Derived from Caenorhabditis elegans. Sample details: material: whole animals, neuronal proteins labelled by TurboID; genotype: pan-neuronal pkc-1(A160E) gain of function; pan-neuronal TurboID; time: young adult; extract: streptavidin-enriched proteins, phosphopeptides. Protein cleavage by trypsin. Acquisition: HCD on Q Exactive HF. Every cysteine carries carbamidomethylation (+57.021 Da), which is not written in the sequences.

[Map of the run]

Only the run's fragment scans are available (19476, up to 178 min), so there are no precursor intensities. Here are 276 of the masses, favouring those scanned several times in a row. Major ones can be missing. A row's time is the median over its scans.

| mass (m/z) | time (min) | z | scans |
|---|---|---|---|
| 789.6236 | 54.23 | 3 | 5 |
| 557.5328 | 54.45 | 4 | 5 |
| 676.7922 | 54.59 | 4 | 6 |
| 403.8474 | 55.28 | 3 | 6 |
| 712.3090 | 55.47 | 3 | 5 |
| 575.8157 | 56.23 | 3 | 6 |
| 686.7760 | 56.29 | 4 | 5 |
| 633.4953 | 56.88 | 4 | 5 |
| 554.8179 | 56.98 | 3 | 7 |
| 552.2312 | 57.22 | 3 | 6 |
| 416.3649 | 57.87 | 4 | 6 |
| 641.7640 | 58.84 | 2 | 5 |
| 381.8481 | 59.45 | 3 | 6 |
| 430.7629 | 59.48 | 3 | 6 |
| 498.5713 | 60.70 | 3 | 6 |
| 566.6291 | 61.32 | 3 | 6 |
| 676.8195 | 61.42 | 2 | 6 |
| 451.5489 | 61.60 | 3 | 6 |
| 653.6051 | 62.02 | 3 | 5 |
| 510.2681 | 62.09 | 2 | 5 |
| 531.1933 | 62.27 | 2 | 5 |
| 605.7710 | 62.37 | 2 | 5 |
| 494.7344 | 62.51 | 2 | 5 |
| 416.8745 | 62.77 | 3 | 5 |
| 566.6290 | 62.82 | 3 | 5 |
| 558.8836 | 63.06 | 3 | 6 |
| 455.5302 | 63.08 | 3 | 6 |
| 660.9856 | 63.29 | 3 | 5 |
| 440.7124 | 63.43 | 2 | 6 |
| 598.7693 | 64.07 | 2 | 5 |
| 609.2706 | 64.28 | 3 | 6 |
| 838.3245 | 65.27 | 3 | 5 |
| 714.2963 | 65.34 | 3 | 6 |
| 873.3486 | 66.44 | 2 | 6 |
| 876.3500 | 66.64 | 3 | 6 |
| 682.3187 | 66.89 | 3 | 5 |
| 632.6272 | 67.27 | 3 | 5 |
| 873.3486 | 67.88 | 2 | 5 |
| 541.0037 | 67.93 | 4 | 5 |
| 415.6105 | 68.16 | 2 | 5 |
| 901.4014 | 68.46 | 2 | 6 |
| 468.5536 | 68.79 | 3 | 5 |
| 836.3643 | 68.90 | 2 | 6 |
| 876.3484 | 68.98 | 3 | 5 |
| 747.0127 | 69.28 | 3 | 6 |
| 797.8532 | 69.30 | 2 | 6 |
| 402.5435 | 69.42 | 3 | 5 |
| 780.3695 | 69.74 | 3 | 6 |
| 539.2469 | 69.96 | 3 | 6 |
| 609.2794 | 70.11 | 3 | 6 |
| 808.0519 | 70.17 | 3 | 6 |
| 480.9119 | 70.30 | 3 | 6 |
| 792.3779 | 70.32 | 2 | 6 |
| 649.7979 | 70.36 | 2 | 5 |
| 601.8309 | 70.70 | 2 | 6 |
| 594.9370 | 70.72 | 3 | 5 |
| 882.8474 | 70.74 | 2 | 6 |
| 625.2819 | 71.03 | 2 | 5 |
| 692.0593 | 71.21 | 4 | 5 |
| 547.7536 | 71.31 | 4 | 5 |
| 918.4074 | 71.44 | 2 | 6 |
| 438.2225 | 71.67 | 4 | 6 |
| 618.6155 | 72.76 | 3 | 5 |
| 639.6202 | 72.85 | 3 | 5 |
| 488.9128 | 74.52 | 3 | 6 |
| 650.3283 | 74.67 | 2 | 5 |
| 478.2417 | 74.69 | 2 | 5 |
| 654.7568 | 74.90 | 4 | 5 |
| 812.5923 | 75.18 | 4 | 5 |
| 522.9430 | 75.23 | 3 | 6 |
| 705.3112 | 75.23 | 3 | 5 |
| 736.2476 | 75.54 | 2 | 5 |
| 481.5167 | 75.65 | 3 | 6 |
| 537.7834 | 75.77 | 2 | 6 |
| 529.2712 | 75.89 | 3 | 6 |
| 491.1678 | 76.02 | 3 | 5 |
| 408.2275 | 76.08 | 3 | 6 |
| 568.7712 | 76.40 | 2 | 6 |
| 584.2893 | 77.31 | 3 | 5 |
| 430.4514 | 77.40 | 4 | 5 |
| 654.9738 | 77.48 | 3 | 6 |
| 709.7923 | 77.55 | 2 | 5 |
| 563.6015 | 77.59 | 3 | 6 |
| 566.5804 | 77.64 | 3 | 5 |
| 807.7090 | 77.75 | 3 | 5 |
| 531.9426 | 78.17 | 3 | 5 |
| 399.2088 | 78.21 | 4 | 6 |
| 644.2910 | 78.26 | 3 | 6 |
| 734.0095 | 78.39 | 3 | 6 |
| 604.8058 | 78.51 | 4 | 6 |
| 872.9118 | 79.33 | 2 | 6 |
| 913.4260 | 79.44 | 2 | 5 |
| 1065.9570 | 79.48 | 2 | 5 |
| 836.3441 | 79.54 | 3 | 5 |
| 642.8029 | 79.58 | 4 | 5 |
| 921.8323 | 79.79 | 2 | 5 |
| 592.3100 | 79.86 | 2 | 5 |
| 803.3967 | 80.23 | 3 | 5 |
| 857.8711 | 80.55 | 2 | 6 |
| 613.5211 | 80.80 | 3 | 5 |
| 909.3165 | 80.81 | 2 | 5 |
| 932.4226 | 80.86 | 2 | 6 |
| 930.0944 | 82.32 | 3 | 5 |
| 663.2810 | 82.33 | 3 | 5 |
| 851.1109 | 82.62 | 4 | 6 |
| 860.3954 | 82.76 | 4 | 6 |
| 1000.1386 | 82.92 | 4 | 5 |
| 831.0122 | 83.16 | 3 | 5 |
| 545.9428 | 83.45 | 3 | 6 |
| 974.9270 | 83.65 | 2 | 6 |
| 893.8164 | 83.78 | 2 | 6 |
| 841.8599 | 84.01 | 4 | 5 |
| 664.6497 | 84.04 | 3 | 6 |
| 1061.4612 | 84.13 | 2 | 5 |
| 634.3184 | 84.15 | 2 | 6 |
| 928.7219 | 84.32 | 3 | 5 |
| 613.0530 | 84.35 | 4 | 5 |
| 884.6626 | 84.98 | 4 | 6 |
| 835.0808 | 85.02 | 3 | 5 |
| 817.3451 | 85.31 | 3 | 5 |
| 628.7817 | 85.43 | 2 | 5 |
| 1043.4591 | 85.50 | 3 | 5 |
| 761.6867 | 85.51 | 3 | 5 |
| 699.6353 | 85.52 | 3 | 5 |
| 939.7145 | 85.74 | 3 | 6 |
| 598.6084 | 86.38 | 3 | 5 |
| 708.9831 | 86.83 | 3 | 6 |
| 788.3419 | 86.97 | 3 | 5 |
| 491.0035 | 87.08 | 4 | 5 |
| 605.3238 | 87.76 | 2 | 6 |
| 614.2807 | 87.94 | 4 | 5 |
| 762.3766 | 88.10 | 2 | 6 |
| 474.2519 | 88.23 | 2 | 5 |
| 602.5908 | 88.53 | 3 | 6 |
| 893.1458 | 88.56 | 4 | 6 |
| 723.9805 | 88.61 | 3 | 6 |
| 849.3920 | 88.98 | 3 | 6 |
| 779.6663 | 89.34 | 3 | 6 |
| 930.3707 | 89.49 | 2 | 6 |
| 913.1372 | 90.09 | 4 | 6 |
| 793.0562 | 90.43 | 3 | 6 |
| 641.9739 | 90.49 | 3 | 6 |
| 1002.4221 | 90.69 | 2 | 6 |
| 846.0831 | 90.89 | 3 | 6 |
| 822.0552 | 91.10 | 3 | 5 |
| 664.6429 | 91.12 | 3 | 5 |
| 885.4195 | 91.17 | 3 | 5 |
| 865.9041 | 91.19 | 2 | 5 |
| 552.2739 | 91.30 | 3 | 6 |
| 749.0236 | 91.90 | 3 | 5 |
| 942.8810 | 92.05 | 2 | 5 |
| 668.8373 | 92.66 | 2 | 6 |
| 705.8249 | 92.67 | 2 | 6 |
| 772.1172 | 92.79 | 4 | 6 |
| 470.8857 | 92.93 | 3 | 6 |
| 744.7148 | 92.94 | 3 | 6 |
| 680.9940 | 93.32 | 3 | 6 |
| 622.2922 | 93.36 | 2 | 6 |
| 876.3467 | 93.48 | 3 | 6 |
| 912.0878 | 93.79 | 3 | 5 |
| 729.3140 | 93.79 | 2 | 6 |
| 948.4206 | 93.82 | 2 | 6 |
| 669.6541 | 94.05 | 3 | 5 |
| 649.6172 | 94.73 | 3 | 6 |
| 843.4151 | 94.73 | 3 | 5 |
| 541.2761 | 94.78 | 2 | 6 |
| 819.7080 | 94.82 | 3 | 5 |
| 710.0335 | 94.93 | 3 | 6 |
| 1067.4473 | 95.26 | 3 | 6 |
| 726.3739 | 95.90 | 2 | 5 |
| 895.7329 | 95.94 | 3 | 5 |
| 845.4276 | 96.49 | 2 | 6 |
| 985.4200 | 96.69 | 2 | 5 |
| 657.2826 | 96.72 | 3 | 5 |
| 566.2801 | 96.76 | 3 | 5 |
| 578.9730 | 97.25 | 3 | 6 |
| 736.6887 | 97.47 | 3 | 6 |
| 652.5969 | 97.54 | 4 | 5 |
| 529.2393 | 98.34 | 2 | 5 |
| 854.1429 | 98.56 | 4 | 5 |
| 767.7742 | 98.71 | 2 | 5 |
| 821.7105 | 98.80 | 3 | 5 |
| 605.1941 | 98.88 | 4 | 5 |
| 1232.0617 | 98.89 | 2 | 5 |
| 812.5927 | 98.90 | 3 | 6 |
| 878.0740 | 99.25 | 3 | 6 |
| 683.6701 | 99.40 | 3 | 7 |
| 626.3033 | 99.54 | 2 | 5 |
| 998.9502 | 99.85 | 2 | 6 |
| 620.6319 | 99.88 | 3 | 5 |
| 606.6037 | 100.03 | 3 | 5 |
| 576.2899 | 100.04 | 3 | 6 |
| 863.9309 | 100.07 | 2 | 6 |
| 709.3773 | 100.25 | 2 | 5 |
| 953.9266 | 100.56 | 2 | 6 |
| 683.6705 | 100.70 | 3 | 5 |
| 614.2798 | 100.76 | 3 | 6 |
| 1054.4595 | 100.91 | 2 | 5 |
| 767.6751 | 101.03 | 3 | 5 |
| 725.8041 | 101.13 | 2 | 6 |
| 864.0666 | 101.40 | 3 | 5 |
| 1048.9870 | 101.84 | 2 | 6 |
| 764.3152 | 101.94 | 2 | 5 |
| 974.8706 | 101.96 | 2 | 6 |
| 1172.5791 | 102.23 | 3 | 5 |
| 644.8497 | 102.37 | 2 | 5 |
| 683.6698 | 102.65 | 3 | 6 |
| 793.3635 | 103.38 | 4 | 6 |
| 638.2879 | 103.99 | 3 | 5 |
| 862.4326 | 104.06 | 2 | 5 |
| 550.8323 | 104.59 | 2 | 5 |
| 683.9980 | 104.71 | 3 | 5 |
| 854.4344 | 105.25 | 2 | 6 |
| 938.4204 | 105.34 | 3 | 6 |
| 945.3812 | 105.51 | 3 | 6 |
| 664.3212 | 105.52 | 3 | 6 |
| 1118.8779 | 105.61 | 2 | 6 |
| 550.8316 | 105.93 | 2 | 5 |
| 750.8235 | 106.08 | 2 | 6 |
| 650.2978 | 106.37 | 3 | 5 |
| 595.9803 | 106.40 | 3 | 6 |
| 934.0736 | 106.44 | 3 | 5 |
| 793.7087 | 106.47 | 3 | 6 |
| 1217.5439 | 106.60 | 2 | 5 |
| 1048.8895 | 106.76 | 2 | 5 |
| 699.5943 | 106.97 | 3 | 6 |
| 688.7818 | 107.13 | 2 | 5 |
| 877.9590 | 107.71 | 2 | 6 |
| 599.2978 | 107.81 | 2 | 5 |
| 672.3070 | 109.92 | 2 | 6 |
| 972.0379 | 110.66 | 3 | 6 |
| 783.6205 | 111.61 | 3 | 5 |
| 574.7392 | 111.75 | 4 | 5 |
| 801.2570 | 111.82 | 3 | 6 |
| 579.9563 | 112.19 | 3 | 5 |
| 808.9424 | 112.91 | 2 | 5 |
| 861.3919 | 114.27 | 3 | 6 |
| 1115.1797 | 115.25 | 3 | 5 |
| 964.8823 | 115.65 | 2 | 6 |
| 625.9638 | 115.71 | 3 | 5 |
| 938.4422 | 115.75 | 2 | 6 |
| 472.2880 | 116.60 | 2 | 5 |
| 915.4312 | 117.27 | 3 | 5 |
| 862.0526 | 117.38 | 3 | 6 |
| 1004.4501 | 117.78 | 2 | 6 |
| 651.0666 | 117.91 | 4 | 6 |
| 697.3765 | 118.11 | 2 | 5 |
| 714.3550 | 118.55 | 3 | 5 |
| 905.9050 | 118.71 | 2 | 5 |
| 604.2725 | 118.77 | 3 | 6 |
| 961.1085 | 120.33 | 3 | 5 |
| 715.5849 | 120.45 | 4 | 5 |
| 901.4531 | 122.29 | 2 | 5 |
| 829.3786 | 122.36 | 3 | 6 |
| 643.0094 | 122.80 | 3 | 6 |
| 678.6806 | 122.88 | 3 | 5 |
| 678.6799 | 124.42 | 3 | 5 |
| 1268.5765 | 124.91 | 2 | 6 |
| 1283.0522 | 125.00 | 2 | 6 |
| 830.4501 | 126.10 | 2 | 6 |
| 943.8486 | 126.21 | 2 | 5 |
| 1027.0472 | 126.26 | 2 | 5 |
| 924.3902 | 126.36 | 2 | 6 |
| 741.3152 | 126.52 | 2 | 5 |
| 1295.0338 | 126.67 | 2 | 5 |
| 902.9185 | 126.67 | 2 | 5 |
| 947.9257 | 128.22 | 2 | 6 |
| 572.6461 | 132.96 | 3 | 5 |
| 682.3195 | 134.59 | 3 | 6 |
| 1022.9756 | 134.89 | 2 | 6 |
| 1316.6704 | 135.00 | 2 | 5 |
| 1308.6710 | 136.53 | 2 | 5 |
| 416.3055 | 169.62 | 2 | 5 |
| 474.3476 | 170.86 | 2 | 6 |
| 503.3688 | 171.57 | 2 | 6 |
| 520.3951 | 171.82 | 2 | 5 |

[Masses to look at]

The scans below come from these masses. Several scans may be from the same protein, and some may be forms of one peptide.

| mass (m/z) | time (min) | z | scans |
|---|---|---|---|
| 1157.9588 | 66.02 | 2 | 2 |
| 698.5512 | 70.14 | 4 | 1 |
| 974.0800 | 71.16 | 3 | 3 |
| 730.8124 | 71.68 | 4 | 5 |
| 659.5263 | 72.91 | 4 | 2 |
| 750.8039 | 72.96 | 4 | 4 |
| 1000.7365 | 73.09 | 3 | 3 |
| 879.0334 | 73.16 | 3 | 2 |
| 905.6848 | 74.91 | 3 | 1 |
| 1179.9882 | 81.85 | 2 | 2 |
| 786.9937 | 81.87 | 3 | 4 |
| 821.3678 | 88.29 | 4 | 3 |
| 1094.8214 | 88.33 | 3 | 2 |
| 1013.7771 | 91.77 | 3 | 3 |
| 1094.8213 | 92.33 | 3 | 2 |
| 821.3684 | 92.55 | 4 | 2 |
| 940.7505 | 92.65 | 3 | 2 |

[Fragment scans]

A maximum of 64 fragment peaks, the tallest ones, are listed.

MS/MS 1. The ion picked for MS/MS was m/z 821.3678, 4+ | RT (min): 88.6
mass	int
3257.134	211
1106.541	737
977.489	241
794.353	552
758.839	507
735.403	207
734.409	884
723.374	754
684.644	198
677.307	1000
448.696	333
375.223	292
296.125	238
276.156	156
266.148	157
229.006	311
Possible identities:
1) SRSPSEHDISEQYAPES[Phospho]PVEQDPYVVEK, highly likely
Annotated peaks: 276.156 is y2, 375.223 is y3, 734.409 is y6, 977.489 is y8, 1106.541 is y9, 448.696 is b8++, 677.307 is b12++, 758.839 is b13++, 794.353 is b14++

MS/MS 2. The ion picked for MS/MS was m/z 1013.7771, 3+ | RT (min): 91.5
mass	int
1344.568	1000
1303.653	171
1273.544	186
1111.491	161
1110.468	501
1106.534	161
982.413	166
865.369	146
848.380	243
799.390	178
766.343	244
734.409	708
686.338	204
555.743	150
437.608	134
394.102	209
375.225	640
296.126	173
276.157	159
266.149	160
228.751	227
Compared with scan 1, this peptide measures about 243.13 Da lighter. Recurring here: that scan's y2, y3, y6 and y9. Moved by the same mass, divided by the ion's charge: that scan's b12++ to 555.743 (b10++ here).
Possible identities:
1) SPSEHDISEQYAPES[Phospho]PVEQDPYVVEK, highly likely
Annotated peaks: 276.157 is y2, 375.225 is y3, 734.409 is y6, 1106.534 is y9, 848.380 is y14++, 766.343 is b7, 982.413 is b9, 1110.468 is b10, 555.743 is b10++, 1273.544 is b11, 1344.568 is b12, 686.338 is y12-H3PO4++, 799.390 is y14-H3PO4++, 394.102 is int. PES[Phospho]

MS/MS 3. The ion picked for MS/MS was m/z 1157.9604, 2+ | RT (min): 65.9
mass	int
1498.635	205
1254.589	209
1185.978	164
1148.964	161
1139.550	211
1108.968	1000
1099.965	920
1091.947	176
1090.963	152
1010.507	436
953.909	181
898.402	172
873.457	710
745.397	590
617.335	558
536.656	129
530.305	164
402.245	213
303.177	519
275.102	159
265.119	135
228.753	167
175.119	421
Possible identities:
1) EYEVS[Phospho]EDEDEHQQSQVQR, almost certain
Annotated peaks: 175.119 is y1, 303.177 is y2, 402.245 is y3, 530.305 is y4, 617.335 is y5, 745.397 is y6, 873.457 is y7, 1010.507 is y8, 1139.550 is y9, 1254.589 is y10, 1498.635 is y12, 898.402 is y15-H3PO4++, 275.102 is b2-H2O, 265.119 is a2, 1108.968 is precursor-H3PO4++, 1148.964 is precursor-H2O++

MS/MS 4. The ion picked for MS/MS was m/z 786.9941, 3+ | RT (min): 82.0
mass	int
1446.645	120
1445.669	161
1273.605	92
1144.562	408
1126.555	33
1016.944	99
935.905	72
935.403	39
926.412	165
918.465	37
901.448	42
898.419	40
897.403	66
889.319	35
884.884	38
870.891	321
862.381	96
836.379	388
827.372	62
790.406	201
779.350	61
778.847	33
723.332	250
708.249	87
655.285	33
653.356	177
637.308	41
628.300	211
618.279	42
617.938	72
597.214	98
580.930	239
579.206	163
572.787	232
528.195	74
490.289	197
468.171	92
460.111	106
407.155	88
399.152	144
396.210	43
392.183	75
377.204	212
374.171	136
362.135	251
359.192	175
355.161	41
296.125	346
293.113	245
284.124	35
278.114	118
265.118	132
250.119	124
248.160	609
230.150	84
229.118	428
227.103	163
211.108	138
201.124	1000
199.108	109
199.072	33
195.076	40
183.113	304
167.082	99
Possible identities:
1) EVYES[Phospho]PEGDEPEQHYIETK, almost certain
Annotated peaks: 248.160 is y2, 377.204 is y3, 490.289 is y4, 653.356 is y5, 790.406 is y6, 918.465 is y7, 1144.562 is y9, 572.787 is y9++, 1273.605 is y10, 637.308 is y10++, 1445.669 is y12, 723.332 is y12++, 836.379 is y14++, 229.118 is b2, 392.183 is b3, 230.150 is y2-H2O, 359.192 is y3-H2O, 901.448 is y7-NH3, 1126.555 is y9-H2O, 628.300 is y10-H2O++, 778.847 is y13-H2O++, 779.350 is y13-NH3++, 827.372 is y14-H2O++, 870.891 is y15-H3PO4++, 935.403 is y16-H3PO4++, 1016.944 is y17-H3PO4++, 211.108 is b2-H2O, 374.171 is b3-H2O, 201.124 is a2, 199.108 is int. PE-CO, 227.103 is int. PE, 265.118 is int. YE-CO, 284.124 is int. PEG, 293.113 is int. YE, 355.161 is int. PEQ, 399.152 is int. PEGD, 460.111 is int. YES[Phospho], 528.195 is int. PEGDE, 655.285 is int. PEQHY, 935.905 is y16-H3PO4++ M+1

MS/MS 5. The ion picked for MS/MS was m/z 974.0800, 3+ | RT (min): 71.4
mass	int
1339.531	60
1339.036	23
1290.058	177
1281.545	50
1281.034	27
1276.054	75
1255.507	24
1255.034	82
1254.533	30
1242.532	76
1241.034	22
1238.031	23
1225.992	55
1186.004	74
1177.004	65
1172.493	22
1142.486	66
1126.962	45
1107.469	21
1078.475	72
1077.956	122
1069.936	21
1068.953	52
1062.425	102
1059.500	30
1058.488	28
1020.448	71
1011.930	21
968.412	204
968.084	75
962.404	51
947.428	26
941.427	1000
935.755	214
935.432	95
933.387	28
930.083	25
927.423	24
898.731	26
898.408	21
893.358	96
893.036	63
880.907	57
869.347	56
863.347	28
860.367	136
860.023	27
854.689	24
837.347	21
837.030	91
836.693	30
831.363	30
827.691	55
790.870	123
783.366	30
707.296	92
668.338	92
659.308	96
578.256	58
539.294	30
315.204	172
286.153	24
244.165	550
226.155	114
Possible identities:
1) ERYEEPEEVRPPS[Phospho]GSEADDESHAPK, highly likely
Annotated peaks: 244.165 is y2, 315.204 is y3, 539.294 is y5, 668.338 is y6, 783.366 is y7, 898.408 is y8, 1242.532 is y12, 1107.469 is y20++, 286.153 is b2, 578.256 is b4, 707.296 is b5, 933.387 is b7, 1062.425 is b8, 659.308 is b10++, 1011.930 is b17++, 1126.962 is b19++, 1339.036 is b23++, 226.155 is y2-H2O, 880.907 is y17-H3PO4++, 1058.488 is y20-H3PO4++, 790.870 is b13-H3PO4++, 927.423 is b16-H3PO4++, 1020.448 is b18-H3PO4++, 1077.956 is b19-H3PO4++, 1142.486 is b20-H3PO4++, 1186.004 is b21-H3PO4++, 1225.992 is b21-H2O++, 1254.533 is b22-H3PO4++, 1290.058 is b23-H3PO4++, 941.427 is precursor-H3PO4+++, 968.084 is precursor-H2O+++, 968.412 is precursor-NH3+++, 1255.034 is b22-H3PO4++ M+1, 1339.531 is b23++ M+1

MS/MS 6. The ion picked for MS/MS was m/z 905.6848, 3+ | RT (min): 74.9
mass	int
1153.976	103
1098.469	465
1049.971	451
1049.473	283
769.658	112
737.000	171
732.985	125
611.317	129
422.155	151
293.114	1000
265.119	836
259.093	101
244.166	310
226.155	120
Possible identities:
1) YEEPEEVRPPS[Phospho]GSEADDES[Phospho]HAPK, less likely
2) YEEPEEVRPPSGS[Phospho]EADDES[Phospho]HAPK, less likely
Annotated peaks for the first candidate: 244.166 is y2, 293.114 is b2, 422.155 is b3, 226.155 is y2-H2O, 1098.469 is y20-H3PO4++, 265.119 is a2, 259.093 is int. EE, 611.317 is int. PEEVR

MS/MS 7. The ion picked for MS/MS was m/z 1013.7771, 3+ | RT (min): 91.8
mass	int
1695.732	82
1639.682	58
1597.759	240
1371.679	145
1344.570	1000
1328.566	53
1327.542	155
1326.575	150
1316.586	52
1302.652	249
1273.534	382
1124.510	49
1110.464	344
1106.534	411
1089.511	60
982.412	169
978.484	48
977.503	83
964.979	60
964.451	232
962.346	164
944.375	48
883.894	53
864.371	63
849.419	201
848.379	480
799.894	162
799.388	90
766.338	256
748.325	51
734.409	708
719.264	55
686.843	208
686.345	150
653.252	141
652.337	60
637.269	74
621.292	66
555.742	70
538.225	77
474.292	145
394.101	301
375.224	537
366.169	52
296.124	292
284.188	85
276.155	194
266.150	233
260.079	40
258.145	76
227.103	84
Same precursor as scan 2 and at about the same time. The peaks in common include scan 2's b10++, b11, b12, y2, y3, y6, y9 and y14++.
Possible identities:
1) SPSEHDISEQYAPES[Phospho]PVEQDPYVVEK, almost certain
Annotated peaks: 276.155 is y2, 375.224 is y3, 474.292 is y4, 734.409 is y6, 977.503 is y8, 1106.534 is y9, 1302.652 is y11, 1695.732 is y14, 848.379 is y14++, 883.894 is y15++, 538.225 is b5, 653.252 is b6, 766.338 is b7, 982.412 is b9, 1110.464 is b10, 555.742 is b10++, 1273.534 is b11, 637.269 is b11++, 1344.570 is b12, 258.145 is y2-H2O, 1089.511 is y9-NH3, 1371.679 is y12-H3PO4, 686.345 is y12-H3PO4++, 1597.759 is y14-H3PO4, 799.388 is y14-H3PO4++, 748.325 is b7-H2O, 1327.542 is b12-NH3, 1639.682 is b15-H3PO4, 227.103 is int. PE, 394.101 is int. PES[Phospho], 719.264 is int. PES[Phospho]PVE, 686.843 is y12-H3PO4++ M+1, 799.894 is y14-H3PO4++ M+1

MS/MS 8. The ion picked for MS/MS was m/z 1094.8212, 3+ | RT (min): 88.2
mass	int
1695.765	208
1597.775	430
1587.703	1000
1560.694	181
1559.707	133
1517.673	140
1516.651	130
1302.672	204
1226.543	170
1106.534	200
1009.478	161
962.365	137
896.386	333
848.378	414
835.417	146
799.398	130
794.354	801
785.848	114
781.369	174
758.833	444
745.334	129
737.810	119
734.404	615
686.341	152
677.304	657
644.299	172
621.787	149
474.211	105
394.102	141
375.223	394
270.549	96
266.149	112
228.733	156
The same neutral mass as scan 1, at another charge and at about the same time. Shared peaks include scan 1's b12++, b13++, b14++, y3, y6 and y9.
Possible identities:
1) SRSPSEHDISEQYAPES[Phospho]PVEQDPYVVEK, highly likely
Annotated peaks: 375.223 is y3, 734.404 is y6, 1106.534 is y9, 1302.672 is y11, 1695.765 is y14, 848.378 is y14++, 644.299 is b6, 781.369 is b7, 896.386 is b8, 1009.478 is b9, 677.304 is b12++, 1516.651 is b13, 758.833 is b13++, 1587.703 is b14, 794.354 is b14++, 686.341 is y12-H3PO4++, 1597.775 is y14-H3PO4, 799.398 is y14-H3PO4++, 785.848 is b14-NH3++, 1559.707 is a14, 394.102 is int. PES[Phospho]

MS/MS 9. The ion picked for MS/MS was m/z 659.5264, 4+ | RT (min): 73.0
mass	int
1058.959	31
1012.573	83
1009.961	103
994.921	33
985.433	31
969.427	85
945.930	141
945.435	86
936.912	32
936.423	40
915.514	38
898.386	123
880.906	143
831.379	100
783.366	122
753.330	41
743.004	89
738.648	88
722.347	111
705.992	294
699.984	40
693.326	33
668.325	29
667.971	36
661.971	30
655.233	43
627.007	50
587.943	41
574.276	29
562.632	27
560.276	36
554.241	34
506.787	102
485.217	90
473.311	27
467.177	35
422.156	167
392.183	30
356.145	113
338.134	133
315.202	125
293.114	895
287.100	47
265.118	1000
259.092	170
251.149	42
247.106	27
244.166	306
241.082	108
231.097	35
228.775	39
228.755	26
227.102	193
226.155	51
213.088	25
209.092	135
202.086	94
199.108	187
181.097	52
Compared with scan 5, the neutral mass is about 285.14 Da lighter. Shared peaks include scan 5's y2, y3 and y7. Shifted by that mass: that scan's b4 to 293.114 (b2 here), b5 to 422.156 (b3 here).
Possible identities:
1) YEEPEEVRPPS[Phospho]GSEADDESHAPK, about even
2) YEEPEEVRPPSGS[Phospho]EADDESHAPK, about even
Annotated peaks for the first candidate: 244.166 is y2, 315.202 is y3, 783.366 is y7, 392.183 is y7++, 898.386 is y8, 969.427 is y9, 485.217 is y9++, 738.648 is y20+++, 554.241 is y20++++, 293.114 is b2, 422.156 is b3, 226.155 is y2-H2O, 753.330 is y15-H3PO4++, 831.379 is y16-H3PO4++, 880.906 is y17-H3PO4++, 945.435 is y18-H3PO4++, 1009.961 is y19-H3PO4++, 265.118 is a2, 199.108 is int. EP-CO, 209.092 is int. EP-H2O, 227.102 is int. EP, 231.097 is int. EE-CO, 241.082 is int. EE-H2O, 259.092 is int. EE, 338.134 is int. EEP-H2O, 356.145 is int. EEP, 945.930 is y18-H3PO4++ M+1

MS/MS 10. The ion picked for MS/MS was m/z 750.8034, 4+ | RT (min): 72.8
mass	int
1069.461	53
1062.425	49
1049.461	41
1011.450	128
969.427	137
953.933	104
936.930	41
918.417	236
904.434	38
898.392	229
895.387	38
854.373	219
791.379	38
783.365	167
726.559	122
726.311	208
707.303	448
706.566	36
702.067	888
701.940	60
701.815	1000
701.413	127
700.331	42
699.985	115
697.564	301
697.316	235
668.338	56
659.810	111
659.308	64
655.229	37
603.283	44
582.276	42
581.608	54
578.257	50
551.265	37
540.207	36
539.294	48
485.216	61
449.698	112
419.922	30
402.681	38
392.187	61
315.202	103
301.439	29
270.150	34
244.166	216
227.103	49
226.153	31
Against scan 5, this peptide measures about 79.97 Da heavier. Recurring here: scan 5's b5, b10++, y2, y3, y5, y6, y7 and y8.
Possible identities:
1) ERYEEPEEVRPPS[Phospho]GS[Phospho]EADDESHAPK, almost certain
Annotated peaks: 244.166 is y2, 315.202 is y3, 539.294 is y5, 270.150 is y5++, 668.338 is y6, 783.365 is y7, 392.187 is y7++, 898.392 is y8, 449.698 is y8++, 969.427 is y9, 485.216 is y9++, 578.257 is b4, 707.303 is b5, 402.681 is b6++, 659.308 is b10++, 226.153 is y2-H2O, 726.311 is precursor-H3PO4++++, 726.559 is precursor-H3PO4++++ M+1

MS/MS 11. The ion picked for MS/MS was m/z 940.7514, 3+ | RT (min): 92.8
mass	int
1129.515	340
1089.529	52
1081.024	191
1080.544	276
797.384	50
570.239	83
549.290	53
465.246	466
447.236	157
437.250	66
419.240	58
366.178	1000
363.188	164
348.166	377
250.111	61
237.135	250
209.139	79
Possible identities:
1) EVHVPVEEDVQIS[Phospho]PVHS[Phospho]ETSVSEK, less likely
2) EVHVPVEEDVQIS[Phospho]PVHSET[Phospho]SVSEK, less likely
Annotated peaks for the first candidate: 363.188 is y3, 549.290 is y5, 366.178 is b3, 465.246 is b4, 1129.515 is y20-H3PO4++, 348.166 is b3-H2O, 447.236 is b4-H2O, 437.250 is a4, 209.139 is int. VH-CO, 237.135 is int. VH, 570.239 is int. PVEED

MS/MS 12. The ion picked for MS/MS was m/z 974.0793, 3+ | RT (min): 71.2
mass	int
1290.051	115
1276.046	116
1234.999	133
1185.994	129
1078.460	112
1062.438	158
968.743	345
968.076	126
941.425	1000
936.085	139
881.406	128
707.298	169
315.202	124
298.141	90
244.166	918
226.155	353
Possible identities:
1) ERYEEPEEVRPPSGS[Phospho]EADDESHAPK, less likely
2) ERYEEPEEVRPPS[Phospho]GSEADDESHAPK, less likely
3) ERYEEPEEVRPPSGSEADDES[Phospho]HAPK, less likely
Annotated peaks for the first candidate: 244.166 is y2, 315.202 is y3, 707.298 is b5, 1062.438 is b8, 1234.999 is b21++, 226.155 is y2-H2O, 1185.994 is b21-H3PO4++, 1290.051 is b23-H3PO4++, 941.425 is precursor-H3PO4+++, 968.076 is precursor-H2O+++

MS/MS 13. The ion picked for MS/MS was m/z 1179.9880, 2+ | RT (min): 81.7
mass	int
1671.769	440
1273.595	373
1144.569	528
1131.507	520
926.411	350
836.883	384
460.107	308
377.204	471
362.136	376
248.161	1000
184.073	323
The same neutral mass as scan 4, in a different charge state and at about the same time. Recurring here: scan 4's y2, y3, y9 and y10.
Possible identities:
1) EVYES[Phospho]PEGDEPEQHYIETK, more likely than not
2) EVY[Phospho]ESPEGDEPEQHYIETK, less likely
Annotated peaks for the first candidate: 248.161 is y2, 377.204 is y3, 1144.569 is y9, 1273.595 is y10, 1671.769 is y14

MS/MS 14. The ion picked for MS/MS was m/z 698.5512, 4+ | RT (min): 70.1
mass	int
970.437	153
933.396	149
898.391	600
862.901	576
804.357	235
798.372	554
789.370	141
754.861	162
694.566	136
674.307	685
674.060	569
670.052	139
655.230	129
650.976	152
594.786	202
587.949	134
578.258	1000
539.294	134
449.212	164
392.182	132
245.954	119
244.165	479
Against scan 5, this peptide measures about 129.04 Da lighter. Recurring here: that scan's y2, y5 and y8. Shifted by that mass, divided by the ion's charge: scan 5's b4 to 449.212 (b3 here), b5 to 578.258 (b4 here), b7 to 804.357 (b6 here), b8 to 933.396 (b7 here), b10++ to 594.786 (b9++ here).
Possible identities:
1) RYEEPEEVRPPS[Phospho]GSEADDESHAPK, more likely than not
2) RYEEPEEVRPPSGS[Phospho]EADDESHAPK, less likely
Annotated peaks for the first candidate: 244.165 is y2, 539.294 is y5, 392.182 is y7++, 898.391 is y8, 449.212 is b3, 578.258 is b4, 804.357 is b6, 933.396 is b7, 594.786 is b9++, 754.861 is b13-H3PO4++, 798.372 is b14-H3PO4++, 862.901 is b15-H3PO4++, 674.060 is precursor-H3PO4++++, 674.307 is precursor-H3PO4++++ M+1

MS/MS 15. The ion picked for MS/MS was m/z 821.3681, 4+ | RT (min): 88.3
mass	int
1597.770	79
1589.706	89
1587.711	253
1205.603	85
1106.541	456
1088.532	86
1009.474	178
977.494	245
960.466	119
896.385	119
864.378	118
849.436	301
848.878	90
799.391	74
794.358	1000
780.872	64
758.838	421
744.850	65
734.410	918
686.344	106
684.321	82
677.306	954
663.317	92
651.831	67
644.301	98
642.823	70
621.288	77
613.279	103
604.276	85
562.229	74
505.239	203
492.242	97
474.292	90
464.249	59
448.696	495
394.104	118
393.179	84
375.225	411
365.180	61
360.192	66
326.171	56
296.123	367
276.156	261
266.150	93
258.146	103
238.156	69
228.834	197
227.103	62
Same precursor as scan 1 and at about the same time. Shared peaks include that scan's b12++, b13++, b14++, y2, y3, y6, y8 and y9.
Possible identities:
1) SRSPSEHDISEQYAPES[Phospho]PVEQDPYVVEK, almost certain
Annotated peaks: 276.156 is y2, 375.225 is y3, 474.292 is y4, 734.410 is y6, 849.436 is y7, 977.494 is y8, 1106.541 is y9, 1205.603 is y10, 651.831 is y11++, 644.301 is b6, 896.385 is b8, 448.696 is b8++, 1009.474 is b9, 505.239 is b9++, 613.279 is b11++, 677.306 is b12++, 758.838 is b13++, 1587.711 is b14, 794.358 is b14++, 258.146 is y2-H2O, 960.466 is y8-NH3, 1088.532 is y9-H2O, 642.823 is y11-H2O++, 686.344 is y12-H3PO4++, 1597.770 is y14-H3PO4, 799.391 is y14-H3PO4++, 1589.706 is y27-NH3++, 604.276 is b11-H2O++, 227.103 is int. PE, 326.171 is int. PVE, 360.192 is int. PYV, 394.104 is int. PES[Phospho]

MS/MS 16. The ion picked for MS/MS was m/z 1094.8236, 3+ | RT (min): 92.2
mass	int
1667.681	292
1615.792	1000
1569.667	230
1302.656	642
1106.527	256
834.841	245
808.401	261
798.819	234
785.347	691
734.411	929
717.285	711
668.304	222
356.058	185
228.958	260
Possible identities:
1) SRS[Phospho]PSEHDISEQYAPESPVEQDPYVVEK, less likely
2) SRSPS[Phospho]EHDISEQYAPESPVEQDPYVVEK, less likely
3) SRSPSEHDIS[Phospho]EQYAPESPVEQDPYVVEK, less likely
Annotated peaks for the first candidate: 734.411 is y6, 1106.527 is y9, 1302.656 is y11, 1615.792 is y14, 808.401 is y14++, 717.285 is b12++, 798.819 is b13++, 1667.681 is b14, 668.304 is b12-H3PO4++, 1569.667 is b14-H3PO4, 785.347 is b14-H3PO4++

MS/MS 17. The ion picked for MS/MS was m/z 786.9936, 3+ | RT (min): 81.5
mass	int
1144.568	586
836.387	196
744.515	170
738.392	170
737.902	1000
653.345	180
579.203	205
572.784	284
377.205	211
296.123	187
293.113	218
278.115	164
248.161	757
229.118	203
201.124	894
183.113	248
Same precursor as scan 4. Recurring here: that scan's b2, y2, y3, y5, y9, y9++ and y14++.
Possible identities:
1) EVYES[Phospho]PEGDEPEQHYIETK, highly likely
2) EVY[Phospho]ESPEGDEPEQHYIETK, less likely
Annotated peaks for the first candidate: 248.161 is y2, 377.205 is y3, 653.345 is y5, 1144.568 is y9, 572.784 is y9++, 836.387 is y14++, 229.118 is b2, 201.124 is a2, 293.113 is int. YE

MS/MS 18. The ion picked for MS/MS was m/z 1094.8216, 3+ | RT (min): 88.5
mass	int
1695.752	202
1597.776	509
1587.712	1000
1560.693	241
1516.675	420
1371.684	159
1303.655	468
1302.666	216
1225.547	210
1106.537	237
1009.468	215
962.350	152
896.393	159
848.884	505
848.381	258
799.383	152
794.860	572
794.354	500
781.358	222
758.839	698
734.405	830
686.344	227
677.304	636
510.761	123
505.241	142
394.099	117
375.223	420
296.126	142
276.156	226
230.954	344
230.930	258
The same neutral mass as scan 15, in a different charge state and at about the same time. The peaks in common include scan 15's b12++, b13++, b14, b14++, y2, y3, y6 and y9.
Possible identities:
1) SRSPSEHDISEQYAPES[Phospho]PVEQDPYVVEK, highly likely
Annotated peaks: 276.156 is y2, 375.223 is y3, 734.405 is y6, 1106.537 is y9, 1302.666 is y11, 1695.752 is y14, 848.381 is y14++, 781.358 is b7, 896.393 is b8, 1009.468 is b9, 505.241 is b9++, 1225.547 is b11, 677.304 is b12++, 1516.675 is b13, 758.839 is b13++, 1587.712 is b14, 794.354 is b14++, 1371.684 is y12-H3PO4, 686.344 is y12-H3PO4++, 1597.776 is y14-H3PO4, 799.383 is y14-H3PO4++, 394.099 is int. PES[Phospho], 794.860 is b14++ M+1, 848.884 is y14++ M+1

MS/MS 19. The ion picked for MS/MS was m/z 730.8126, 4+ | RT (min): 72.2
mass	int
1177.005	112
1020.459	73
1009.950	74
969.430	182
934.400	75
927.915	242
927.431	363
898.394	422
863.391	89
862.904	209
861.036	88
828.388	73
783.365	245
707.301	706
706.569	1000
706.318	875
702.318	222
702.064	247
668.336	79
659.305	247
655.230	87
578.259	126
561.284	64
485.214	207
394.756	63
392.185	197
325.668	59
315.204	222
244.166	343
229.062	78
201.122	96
The same neutral mass as scan 5, at another charge. A modification may sit on another residue here, which would move the fragments between the two sites. Shared peaks include that scan's b4, b5, b10++, y2, y3, y6, y7 and y8.
Possible identities:
1) ERYEEPEEVRPPSGS[Phospho]EADDESHAPK, more likely than not
2) ERYEEPEEVRPPS[Phospho]GSEADDESHAPK, less likely
Annotated peaks for the first candidate: 244.166 is y2, 315.204 is y3, 668.336 is y6, 783.365 is y7, 392.185 is y7++, 898.394 is y8, 969.430 is y9, 485.214 is y9++, 578.259 is b4, 707.301 is b5, 659.305 is b10++, 828.388 is b14++, 325.668 is y6-H2O++, 1009.950 is y19-H3PO4++, 862.904 is b15-H3PO4++, 1020.459 is b18-H3PO4++, 706.318 is precursor-H3PO4++++, 706.569 is precursor-H3PO4++++ M+1

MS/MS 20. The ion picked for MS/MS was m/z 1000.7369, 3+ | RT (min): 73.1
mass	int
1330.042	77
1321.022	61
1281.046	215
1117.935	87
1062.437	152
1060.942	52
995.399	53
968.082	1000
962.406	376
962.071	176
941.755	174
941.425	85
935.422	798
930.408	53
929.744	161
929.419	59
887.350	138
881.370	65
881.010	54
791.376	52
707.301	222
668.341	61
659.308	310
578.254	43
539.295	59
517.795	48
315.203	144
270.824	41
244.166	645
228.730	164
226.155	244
Same neutral mass as scan 10, in a different charge state and at about the same time. The peaks in common include scan 10's b4, b5, b10++, y2, y3, y5 and y6.
Possible identities:
1) ERYEEPEEVRPPS[Phospho]GS[Phospho]EADDESHAPK, highly likely
Annotated peaks: 244.166 is y2, 315.203 is y3, 539.295 is y5, 668.341 is y6, 578.254 is b4, 707.301 is b5, 1062.437 is b8, 659.308 is b10++, 226.155 is y2-H2O, 881.370 is y8-NH3, 1330.042 is b23-H3PO4++, 968.082 is precursor-H3PO4+++

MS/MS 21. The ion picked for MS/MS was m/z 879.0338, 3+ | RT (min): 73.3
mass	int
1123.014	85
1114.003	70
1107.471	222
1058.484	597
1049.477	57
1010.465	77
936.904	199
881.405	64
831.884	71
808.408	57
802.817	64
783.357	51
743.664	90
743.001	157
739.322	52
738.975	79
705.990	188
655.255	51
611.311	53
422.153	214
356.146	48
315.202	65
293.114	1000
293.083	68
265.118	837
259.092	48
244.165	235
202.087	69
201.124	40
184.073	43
Possible identities:
1) YEEPEEVRPPSGS[Phospho]EADDESHAPK, less likely
2) YEEPEEVRPPS[Phospho]GSEADDESHAPK, less likely
3) YEEPEEVRPPSGSEADDES[Phospho]HAPK, less likely
Annotated peaks for the first candidate: 244.165 is y2, 315.202 is y3, 783.357 is y7, 1107.471 is y20++, 293.114 is b2, 422.153 is b3, 1058.484 is y20-H3PO4++, 1123.014 is y21-H3PO4++, 265.118 is a2, 259.092 is int. EE, 356.146 is int. EEP, 611.311 is int. PEEVR

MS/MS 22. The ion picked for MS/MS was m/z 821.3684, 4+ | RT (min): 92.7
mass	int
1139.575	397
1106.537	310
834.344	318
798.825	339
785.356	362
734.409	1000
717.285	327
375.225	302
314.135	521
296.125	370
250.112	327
Possible identities:
1) SRS[Phospho]PSEHDISEQYAPESPVEQDPYVVEK, less likely
2) SRSPS[Phospho]EHDISEQYAPESPVEQDPYVVEK, less likely
3) SRSPSEHDIS[Phospho]EQYAPESPVEQDPYVVEK, less likely
Annotated peaks for the first candidate: 375.225 is y3, 734.409 is y6, 1106.537 is y9, 717.285 is b12++, 798.825 is b13++, 834.344 is b14++, 785.356 is b14-H3PO4++, 296.125 is int. PSE-H2O, 314.135 is int. PSE

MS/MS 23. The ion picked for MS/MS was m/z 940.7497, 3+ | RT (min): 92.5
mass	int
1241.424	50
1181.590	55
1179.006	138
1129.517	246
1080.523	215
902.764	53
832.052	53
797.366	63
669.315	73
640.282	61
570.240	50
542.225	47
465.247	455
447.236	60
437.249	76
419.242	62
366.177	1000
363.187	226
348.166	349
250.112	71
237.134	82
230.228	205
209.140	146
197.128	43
Possible identities:
1) EVHVPVEEDVQIS[Phospho]PVHS[Phospho]ETSVSEK, less likely
2) EVHVPVEEDVQIS[Phospho]PVHSETS[Phospho]VSEK, less likely
3) EVHVPVEEDVQIS[Phospho]PVHSET[Phospho]SVSEK, less likely
Annotated peaks for the first candidate: 363.187 is y3, 542.225 is y9++, 640.282 is y11++, 366.177 is b3, 465.247 is b4, 1181.590 is y11-H3PO4, 1129.517 is y20-H3PO4++, 348.166 is b3-H2O, 447.236 is b4-H2O, 437.249 is a4, 197.128 is int. VP, 209.140 is int. VH-CO, 237.134 is int. VH, 570.240 is int. PVEED

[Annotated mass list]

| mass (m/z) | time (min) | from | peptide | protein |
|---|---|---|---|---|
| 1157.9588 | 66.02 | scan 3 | EYEVS[Phospho]EDEDEHQQSQVQR | unc-44 |
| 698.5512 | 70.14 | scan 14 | RYEEPEEVRPPS[Phospho]GSEADDESHAPK (site uncertain) | unc-44 |
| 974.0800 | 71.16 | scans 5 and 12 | ERYEEPEEVRPPS[Phospho]GSEADDESHAPK | unc-44 |
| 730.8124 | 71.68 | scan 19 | ERYEEPEEVRPPSGS[Phospho]EADDESHAPK (site uncertain) | unc-44 |
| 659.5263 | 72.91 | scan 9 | YEEPEEVRPPS[Phospho]GSEADDESHAPK (site uncertain) | unc-44 |
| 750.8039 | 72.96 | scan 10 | ERYEEPEEVRPPS[Phospho]GS[Phospho]EADDESHAPK | unc-44 |
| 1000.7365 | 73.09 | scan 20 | ERYEEPEEVRPPS[Phospho]GS[Phospho]EADDESHAPK | unc-44 |
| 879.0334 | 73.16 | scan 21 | YEEPEEVRPPSGS[Phospho]EADDESHAPK (only a guess) | unc-44, if the peptide is right |
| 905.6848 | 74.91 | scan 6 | YEEPEEVRPPS[Phospho]GSEADDES[Phospho]HAPK (only a guess) | unc-44, if the peptide is right |
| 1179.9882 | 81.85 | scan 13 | EVYES[Phospho]PEGDEPEQHYIETK (site uncertain) | unc-44 |
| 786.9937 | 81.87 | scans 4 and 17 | EVYES[Phospho]PEGDEPEQHYIETK | unc-44 |
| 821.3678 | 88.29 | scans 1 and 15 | SRSPSEHDISEQYAPES[Phospho]PVEQDPYVVEK | unc-44 |
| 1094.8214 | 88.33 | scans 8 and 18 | SRSPSEHDISEQYAPES[Phospho]PVEQDPYVVEK | unc-44 |
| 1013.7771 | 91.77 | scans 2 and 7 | SPSEHDISEQYAPES[Phospho]PVEQDPYVVEK | unc-44 |
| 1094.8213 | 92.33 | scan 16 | SRS[Phospho]PSEHDISEQYAPESPVEQDPYVVEK (only a guess) | unc-44, if the peptide is right |
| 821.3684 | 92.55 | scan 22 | SRS[Phospho]PSEHDISEQYAPESPVEQDPYVVEK (only a guess) | unc-44, if the peptide is right |
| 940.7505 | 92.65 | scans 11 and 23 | EVHVPVEEDVQIS[Phospho]PVHS[Phospho]ETSVSEK (only a guess) | unc-44, if the peptide is right |

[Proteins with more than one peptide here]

- Scans 1, 2, 3, 4, 5, 7, 8, 9, 10, 13, 14, 15, 17, 18, 19 and 20: 7 peptides of AO13 ankyrin (unc-44, Q17343). These scans cover residues 4546-4573, 4603-4621, 4676-4700 and 4713-4730 of its 6994 residues. Scans 6, 11, 12, 16, 21, 22 and 23 may belong here too.